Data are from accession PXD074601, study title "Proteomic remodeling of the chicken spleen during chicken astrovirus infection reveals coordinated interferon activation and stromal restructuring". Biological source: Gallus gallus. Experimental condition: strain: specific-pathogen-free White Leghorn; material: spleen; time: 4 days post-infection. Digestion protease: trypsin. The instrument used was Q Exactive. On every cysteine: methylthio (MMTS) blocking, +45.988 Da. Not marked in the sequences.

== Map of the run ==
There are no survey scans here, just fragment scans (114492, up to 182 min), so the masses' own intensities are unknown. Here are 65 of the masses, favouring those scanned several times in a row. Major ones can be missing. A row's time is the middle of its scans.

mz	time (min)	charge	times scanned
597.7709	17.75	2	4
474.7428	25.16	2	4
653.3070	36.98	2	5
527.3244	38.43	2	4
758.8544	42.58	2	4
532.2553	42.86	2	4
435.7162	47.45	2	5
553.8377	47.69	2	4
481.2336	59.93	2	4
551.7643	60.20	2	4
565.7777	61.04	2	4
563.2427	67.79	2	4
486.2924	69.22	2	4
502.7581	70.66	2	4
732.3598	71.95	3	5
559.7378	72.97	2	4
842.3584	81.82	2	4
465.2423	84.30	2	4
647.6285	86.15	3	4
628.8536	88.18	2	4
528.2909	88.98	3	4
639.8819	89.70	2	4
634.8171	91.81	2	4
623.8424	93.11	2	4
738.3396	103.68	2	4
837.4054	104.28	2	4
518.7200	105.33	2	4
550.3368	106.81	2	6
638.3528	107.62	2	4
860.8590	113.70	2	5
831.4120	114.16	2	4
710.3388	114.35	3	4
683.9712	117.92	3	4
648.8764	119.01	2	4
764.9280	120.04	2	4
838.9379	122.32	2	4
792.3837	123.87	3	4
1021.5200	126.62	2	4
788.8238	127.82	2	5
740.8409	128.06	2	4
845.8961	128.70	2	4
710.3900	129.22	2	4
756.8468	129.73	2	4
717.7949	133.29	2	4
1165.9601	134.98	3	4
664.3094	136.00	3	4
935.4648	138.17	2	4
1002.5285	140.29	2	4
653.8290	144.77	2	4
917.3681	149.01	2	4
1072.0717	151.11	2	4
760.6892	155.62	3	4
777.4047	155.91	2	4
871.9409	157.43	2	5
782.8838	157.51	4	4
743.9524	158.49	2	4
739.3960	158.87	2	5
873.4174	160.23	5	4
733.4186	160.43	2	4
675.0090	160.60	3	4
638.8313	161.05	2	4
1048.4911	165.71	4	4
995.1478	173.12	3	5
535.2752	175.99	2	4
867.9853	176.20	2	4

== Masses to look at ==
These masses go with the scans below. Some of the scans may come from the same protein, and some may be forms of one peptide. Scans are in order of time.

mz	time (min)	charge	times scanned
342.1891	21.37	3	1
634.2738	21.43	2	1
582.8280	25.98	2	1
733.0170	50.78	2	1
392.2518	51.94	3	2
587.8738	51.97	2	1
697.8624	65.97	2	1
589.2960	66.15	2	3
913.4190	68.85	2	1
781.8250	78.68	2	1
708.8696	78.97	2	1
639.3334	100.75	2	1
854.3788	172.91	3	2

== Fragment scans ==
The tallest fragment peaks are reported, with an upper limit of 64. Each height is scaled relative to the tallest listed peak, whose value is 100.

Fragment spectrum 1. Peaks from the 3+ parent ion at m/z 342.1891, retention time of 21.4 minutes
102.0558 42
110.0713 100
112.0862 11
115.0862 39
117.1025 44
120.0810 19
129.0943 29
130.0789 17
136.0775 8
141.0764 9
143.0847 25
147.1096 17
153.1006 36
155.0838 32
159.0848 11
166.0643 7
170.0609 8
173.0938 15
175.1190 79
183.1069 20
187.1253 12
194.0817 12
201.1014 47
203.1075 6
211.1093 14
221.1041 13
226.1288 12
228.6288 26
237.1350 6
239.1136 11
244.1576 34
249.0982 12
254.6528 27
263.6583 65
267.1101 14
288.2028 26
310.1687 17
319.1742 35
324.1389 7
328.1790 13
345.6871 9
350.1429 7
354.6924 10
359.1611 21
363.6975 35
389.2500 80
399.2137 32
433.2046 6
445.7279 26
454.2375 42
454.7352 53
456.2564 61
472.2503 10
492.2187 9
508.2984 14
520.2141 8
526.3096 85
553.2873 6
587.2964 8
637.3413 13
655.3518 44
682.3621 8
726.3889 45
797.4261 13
Marked peaks:
175.1190 → y1 +R
288.2028 → y2 +L
389.2500 → y3 +T
526.3096 → y4 +H
263.6583 → y4^2+
655.3518 → y5 +E
328.1790 → y5^2+
726.3889 → y6 +A
363.6975 → y6^2+
797.4261 → y7 +A
399.2137 → y7^2+
508.2984 → y4-18
254.6528 → y4-18^2+
637.3413 → y5-18
319.1742 → y5-18^2+
354.6924 → y6-18^2+
454.2375 → y8-18^2+
454.7352 → y8-17^2+
211.1093 → b2-17
221.1041 → int. HT-18
239.1136 → int. HT
249.0982 → int. EH-18
267.1101 → int. EH
102.0558 → imm. E
110.0713 → imm. H
112.0862 → imm. R-17
Leading candidate: VQAAEHTLR
Confidence: 0.99

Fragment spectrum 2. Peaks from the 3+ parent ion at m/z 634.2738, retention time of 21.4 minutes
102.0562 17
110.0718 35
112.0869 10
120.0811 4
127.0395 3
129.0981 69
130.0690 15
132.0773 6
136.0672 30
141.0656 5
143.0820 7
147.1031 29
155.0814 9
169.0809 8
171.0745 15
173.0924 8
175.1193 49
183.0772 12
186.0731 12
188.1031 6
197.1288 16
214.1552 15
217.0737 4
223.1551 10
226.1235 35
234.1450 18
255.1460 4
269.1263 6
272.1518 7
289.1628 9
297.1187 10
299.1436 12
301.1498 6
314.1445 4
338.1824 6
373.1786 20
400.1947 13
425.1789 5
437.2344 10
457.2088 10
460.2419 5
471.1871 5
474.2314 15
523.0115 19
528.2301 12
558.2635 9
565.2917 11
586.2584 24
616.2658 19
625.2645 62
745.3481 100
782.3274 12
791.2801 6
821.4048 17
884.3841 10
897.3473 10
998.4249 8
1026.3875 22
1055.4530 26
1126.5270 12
Marked peaks: nothing assigned
Leading candidate: no confident match

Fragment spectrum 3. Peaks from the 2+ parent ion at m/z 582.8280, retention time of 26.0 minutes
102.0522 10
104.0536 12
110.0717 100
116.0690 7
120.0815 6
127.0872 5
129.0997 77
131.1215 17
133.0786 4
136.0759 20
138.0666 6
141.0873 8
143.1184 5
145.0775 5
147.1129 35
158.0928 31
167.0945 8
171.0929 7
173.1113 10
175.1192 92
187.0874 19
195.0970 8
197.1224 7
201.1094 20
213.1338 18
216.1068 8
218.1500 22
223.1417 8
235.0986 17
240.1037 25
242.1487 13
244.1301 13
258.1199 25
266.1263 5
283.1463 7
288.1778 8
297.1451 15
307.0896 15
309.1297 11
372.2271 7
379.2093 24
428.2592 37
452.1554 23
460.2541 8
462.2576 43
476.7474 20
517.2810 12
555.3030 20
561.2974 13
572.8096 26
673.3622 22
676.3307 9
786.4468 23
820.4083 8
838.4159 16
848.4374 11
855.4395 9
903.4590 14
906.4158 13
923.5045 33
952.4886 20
Marked peaks:
147.1129 → y1 +K
218.1500 → y2 +A
673.3622 → y6
786.4468 → y7 +L
923.5045 → y8 +H
462.2576 → y8^2+
242.1487 → b2 +LQ
379.2093 → b3 +H
848.4374 → b7
110.0717 → imm. H
Leading candidate: LQHLNQNVAK
Confidence: 0.99

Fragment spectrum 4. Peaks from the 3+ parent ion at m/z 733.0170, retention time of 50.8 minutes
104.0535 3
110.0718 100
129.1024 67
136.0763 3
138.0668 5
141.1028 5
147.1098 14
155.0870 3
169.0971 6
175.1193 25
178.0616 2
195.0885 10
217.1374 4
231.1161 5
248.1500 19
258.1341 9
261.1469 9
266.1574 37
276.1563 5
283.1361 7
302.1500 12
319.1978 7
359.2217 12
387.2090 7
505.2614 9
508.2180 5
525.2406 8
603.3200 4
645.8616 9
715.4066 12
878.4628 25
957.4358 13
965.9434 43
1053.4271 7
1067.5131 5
Marked peaks:
276.1563 → y2 +EK
505.2614 → y4 +TQ
878.4628 → y7 +PYL
965.9434 → y16^2+
129.1024 → y1-18
957.4358 → y16-17^2+
248.1500 → b2-18
141.1028 → int. PA-28
169.0971 → int. PA
525.2406 → int. PANNQ
110.0718 → imm. H
136.0763 → imm. Y
Leading candidate: HKPANNQIECHPYLTQEK at M+1
Confidence: 0.60
Competing matches: none of these (confidence 0.40)

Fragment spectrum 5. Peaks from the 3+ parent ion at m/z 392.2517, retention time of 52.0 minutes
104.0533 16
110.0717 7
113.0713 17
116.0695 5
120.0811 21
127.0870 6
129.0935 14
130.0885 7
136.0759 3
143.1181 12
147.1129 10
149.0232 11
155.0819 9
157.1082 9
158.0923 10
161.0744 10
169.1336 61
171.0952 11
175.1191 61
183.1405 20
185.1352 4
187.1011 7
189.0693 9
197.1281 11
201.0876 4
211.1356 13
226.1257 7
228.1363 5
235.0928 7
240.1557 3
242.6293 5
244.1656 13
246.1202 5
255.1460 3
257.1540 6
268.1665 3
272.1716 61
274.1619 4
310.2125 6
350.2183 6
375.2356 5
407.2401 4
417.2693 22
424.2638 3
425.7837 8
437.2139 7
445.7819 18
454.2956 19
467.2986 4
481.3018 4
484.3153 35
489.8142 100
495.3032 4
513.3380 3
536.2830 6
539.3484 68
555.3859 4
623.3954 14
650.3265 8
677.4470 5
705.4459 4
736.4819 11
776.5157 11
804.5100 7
Marked peaks:
175.1191 → y1 +R
425.7837 → y7^2+
454.2956 → y8^2+ +G
489.8142 → y9^2+ +A
539.3484 → y10^2+ +V
197.1281 → b2 +PV
268.1665 → b3 +A
157.1082 → y1-18
158.0923 → y1-17
467.2986 → y4-17
623.3954 → y5-17
736.4819 → y6-17
417.2693 → y7-17^2+
445.7819 → y8-17^2+
481.3018 → y9-17^2+
169.1336 → a2
127.0870 → int. GP-28
155.0819 → int. GP
228.1363 → int. VAG
310.2125 → int. PIV
424.2638 → int. GPIR
Leading candidate: PVAGPIRPIVR
Confidence: 0.99

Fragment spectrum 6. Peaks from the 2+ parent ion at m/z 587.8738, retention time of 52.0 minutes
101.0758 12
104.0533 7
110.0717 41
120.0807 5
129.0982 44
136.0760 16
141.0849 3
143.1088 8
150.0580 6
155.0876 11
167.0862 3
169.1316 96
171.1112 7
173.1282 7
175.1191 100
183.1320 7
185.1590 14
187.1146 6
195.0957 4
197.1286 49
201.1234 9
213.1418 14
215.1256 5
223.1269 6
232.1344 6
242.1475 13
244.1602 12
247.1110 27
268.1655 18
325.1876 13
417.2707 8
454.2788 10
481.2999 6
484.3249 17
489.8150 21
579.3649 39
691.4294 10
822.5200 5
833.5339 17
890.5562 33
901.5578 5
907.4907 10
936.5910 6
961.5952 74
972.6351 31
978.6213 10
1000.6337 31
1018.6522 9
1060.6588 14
The same neutral mass as scan 5, in a different charge state and at about the same time. The peaks in common include that scan's b2, b3, y1 and y9^2+.
Marked peaks:
175.1191 → y1 +R
484.3249 → y4 +PIV
978.6213 → y9
489.8150 → y9^2+
197.1286 → b2 +PV
268.1655 → b3 +A
325.1876 → b4 +G
691.4294 → b7 +PIR
901.5578 → b9 +PI
1000.6337 → b10 +V
833.5339 → y7-17
417.2707 → y7-17^2+
890.5562 → y8-17
961.5952 → y9-17
481.2999 → y9-17^2+
1060.6588 → y10-17
169.1316 → a2
972.6351 → a10
579.3649 → parent-17^2+
171.1112 → int. VA
Leading candidate: PVAGPIRPIVR
Confidence: 0.99

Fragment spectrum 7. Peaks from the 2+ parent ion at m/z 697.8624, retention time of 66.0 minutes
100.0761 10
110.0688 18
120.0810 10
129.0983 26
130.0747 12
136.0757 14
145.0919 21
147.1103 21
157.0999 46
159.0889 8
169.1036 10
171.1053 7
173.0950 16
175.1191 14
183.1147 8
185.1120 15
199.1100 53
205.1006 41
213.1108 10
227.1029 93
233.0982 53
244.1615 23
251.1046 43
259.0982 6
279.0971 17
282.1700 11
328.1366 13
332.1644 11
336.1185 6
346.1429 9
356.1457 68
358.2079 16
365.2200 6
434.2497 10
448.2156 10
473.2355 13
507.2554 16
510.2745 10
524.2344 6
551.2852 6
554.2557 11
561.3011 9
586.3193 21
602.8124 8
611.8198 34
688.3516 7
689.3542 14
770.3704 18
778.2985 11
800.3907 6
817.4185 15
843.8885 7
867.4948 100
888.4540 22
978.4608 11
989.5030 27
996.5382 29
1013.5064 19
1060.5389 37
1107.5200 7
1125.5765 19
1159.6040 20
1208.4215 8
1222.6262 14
Marked peaks:
147.1103 → y1 +K
244.1615 → y2 +P
358.2079 → y3 +N
473.2355 → y4 +D
586.3193 → y5 +L
867.4948 → y8 +PAI
434.2497 → y8^2+
996.5382 → y9 +E
1125.5765 → y10 +E
1222.6262 → y11 +P
611.8198 → y11^2+
173.0950 → b2 +AT
602.8124 → y11-18^2+
689.3542 → parent-17^2+
356.1457 → int. PEE
524.2344 → int. PEEPA
Leading candidate: ATPEEPAILDNPK
Confidence: 0.99

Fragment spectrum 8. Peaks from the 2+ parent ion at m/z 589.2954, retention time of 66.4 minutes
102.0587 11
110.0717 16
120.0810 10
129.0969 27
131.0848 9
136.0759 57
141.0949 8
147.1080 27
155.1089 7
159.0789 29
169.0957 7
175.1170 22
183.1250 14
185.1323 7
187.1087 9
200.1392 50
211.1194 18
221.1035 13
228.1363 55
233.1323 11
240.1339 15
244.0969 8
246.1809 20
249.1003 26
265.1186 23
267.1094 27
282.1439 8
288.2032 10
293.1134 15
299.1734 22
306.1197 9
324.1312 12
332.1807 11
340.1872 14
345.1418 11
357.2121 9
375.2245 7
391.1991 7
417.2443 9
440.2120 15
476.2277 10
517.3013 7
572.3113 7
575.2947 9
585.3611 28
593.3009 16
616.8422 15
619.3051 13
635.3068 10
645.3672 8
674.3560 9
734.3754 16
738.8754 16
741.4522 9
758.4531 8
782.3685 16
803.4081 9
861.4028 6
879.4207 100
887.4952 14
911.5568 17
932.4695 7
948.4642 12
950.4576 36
Marked peaks:
175.1170 → y1 +R
288.2032 → y2 +L
417.2443 → y3 +E
619.3051 → y5 +SD
782.3685 → y6 +Y
879.4207 → y7 +P
440.2120 → y7^2+
950.4576 → y8 +A
228.1363 → b2 +NL
299.1734 → b3 +A
861.4028 → y7-18
282.1439 → b3-17
200.1392 → a2
136.0759 → imm. Y
Leading candidate: NLAPYSDELR
Confidence: 0.90

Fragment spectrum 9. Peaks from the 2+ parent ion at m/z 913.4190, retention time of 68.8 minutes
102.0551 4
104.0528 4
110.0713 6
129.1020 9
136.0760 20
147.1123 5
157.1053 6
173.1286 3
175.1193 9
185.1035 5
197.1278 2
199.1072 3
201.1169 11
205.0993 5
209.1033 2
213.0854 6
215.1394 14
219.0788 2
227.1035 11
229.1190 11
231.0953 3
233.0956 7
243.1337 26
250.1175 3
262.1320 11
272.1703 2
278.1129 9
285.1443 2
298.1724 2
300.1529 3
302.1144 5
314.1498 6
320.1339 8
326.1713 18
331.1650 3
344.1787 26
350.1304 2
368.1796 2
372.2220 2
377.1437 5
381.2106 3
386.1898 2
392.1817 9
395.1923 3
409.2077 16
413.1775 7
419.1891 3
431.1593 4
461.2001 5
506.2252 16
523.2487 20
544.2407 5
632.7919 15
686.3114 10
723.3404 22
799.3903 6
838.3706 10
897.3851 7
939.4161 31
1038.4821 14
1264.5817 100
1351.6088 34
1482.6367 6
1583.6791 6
Marked peaks:
175.1193 → y1 +R
723.3404 → y6
838.3706 → y7 +D
939.4161 → y8 +T
1038.4821 → y9 +V
1264.5817 → y11 +PE
632.7919 → y11^2+
1351.6088 → y12 +S
1482.6367 → y13 +M
1583.6791 → y14 +T
243.1337 → b2 +IE
344.1787 → b3 +T
461.2001 → y8-18^2+
326.1713 → b3-18
544.2407 → b5-18
215.1394 → a2
199.1072 → int. PE-28
205.0993 → int. TM-28
213.0854 → int. ET-18
219.0788 → int. MS
227.1035 → int. PE
229.1190 → int. EV
231.0953 → int. ET
233.0956 → int. TM
102.0551 → imm. E
104.0528 → imm. M
136.0760 → imm. Y
Leading candidate: IETMSPEVTDSNPYSR
Confidence: 0.99

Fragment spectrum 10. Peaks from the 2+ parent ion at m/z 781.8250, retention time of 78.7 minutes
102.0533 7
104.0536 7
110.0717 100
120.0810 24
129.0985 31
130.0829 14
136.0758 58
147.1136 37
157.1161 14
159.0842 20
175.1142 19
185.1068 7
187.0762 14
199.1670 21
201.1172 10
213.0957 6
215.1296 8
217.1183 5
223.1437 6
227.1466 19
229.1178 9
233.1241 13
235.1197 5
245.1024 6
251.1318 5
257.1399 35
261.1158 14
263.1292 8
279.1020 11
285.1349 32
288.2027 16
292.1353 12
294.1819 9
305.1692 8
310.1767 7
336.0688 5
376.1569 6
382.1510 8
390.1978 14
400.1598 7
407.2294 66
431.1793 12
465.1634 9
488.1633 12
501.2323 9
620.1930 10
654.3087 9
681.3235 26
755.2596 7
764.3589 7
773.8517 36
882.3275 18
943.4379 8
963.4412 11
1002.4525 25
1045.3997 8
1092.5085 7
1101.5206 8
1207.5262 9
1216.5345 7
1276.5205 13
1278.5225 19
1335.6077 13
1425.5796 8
Marked peaks:
147.1136 → y1 +K
390.1978 → y3 +NE
681.3235 → y5 +YQ
943.4379 → y7 +YV
1278.5225 → y10 +DCA
1425.5796 → y11 +F
285.1349 → b2 +HF
400.1598 → b3 +D
620.1930 → b5 +CA
882.3275 → b7 +YV
1045.3997 → b8 +Y
501.2323 → y4-17
382.1510 → b3-18
257.1399 → a2
336.0688 → int. DCA
110.0717 → imm. H
120.0810 → imm. F
136.0758 → imm. Y
Leading candidate: HFDCAYVYQNEK
Confidence: 0.99

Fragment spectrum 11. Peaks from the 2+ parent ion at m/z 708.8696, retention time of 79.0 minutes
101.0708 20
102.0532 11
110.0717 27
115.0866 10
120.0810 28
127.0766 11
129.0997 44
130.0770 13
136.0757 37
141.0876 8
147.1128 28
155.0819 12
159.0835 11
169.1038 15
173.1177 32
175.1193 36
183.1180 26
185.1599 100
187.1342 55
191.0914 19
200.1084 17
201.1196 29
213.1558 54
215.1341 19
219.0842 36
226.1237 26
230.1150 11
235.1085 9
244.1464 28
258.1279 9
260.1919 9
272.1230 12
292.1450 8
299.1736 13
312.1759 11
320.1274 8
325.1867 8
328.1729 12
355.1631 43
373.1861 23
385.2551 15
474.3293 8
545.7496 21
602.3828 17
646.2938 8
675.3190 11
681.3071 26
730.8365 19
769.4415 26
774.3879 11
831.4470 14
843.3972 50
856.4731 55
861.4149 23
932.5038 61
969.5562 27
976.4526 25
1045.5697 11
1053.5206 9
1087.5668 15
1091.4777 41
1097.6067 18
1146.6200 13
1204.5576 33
Marked peaks:
175.1193 → y1 +R
385.2551 → y3 +PI
769.4415 → y7
856.4731 → y8 +S
969.5562 → y9 +L
1097.6067 → y10 +Q
320.1274 → b3 +M[Oxidation]AT
155.0819 → b2-64
101.0708 → imm. Q
Leading candidate: M[Oxidation]ATQLSGPVMPIR
Confidence: 0.90

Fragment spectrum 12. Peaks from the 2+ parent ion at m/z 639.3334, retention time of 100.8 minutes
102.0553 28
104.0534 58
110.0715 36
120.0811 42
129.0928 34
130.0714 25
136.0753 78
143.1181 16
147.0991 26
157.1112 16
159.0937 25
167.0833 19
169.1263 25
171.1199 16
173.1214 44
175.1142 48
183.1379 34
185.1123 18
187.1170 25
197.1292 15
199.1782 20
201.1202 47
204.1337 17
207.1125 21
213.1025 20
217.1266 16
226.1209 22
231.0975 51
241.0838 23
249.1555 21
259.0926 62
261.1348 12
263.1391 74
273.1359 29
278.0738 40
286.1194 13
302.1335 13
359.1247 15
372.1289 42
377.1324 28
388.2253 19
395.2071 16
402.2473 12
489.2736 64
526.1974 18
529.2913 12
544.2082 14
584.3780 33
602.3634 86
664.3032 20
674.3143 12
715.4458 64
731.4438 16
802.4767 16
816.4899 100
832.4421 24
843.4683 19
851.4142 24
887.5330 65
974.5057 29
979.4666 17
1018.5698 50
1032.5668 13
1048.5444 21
Marked peaks:
402.2473 → y3 +LNR
489.2736 → y4 +S
602.3634 → y5 +L
715.4458 → y6 +I
816.4899 → y7 +T
887.5330 → y8 +A
1018.5698 → y9 +M
259.0926 → b2 +EE
241.0838 → b2-18
372.1289 → b3-18
544.2082 → b5-18
102.0553 → a1
231.0975 → a2
104.0534 → imm. M
Leading candidate: EEMATILSLNR at M+1
Confidence: 0.99

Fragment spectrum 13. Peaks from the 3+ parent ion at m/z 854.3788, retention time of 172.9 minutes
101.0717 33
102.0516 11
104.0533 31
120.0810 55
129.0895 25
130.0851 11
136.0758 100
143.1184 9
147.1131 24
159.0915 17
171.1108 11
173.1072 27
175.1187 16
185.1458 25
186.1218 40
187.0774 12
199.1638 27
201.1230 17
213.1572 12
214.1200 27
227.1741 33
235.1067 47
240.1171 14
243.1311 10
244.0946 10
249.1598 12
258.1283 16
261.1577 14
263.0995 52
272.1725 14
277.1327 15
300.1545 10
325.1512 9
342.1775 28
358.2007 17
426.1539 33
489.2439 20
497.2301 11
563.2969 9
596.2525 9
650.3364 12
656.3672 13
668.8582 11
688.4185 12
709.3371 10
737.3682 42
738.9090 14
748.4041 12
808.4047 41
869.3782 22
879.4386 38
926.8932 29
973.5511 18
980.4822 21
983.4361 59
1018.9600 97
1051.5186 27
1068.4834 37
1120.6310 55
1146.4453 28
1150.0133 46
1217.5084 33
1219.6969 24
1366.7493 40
Marked peaks: nothing assigned
Leading candidate: not identified

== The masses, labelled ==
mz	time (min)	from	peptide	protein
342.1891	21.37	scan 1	VQAAEHTLR	UBA5
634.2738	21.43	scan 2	not assigned	-
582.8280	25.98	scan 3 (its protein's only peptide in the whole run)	LQHLNQNVAK	ALPL (rests on one peptide)
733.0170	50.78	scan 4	HKPANNQIECHPYLTQEK at M+1 (uncertain)	aldose reductase (E1BVD1), if the peptide is right
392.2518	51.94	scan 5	PVAGPIRPIVR	RPL13
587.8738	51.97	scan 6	PVAGPIRPIVR	RPL13
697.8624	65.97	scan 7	ATPEEPAILDNPK	aldose reductase (E1BVD1)
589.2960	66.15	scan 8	NLAPYSDELR	APOA1
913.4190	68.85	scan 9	IETMSPEVTDSNPYSR	UBA5
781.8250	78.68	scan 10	HFDCAYVYQNEK	aldose reductase (E1BVD1)
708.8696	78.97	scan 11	M[Oxidation]ATQLSGPVMPIR	RPL13
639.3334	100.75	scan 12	EEMATILSLNR at M+1	aldose reductase (E1BVD1)
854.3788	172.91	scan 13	not assigned	-

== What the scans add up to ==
- Scans 1 and 9: 2 peptides of Ubiquitin-like modifier-activating enzyme 5 (UBA5, Q6IVA4). These scans cover residues 33-48 and 121-129 of its 397 residues.
- Scans 5, 6 and 11: 2 peptides of Large ribosomal subunit protein eL13 (RPL13, P41125). These scans cover residues 50-60 and 146-158 of its 211 residues.
- Scans 7, 10 and 12: 3 peptides of aldose reductase (LOC418170, E1BVD1). These scans cover residues 42-53, 219-231 and 282-292 of its 314 residues. Scan 4 may belong here too.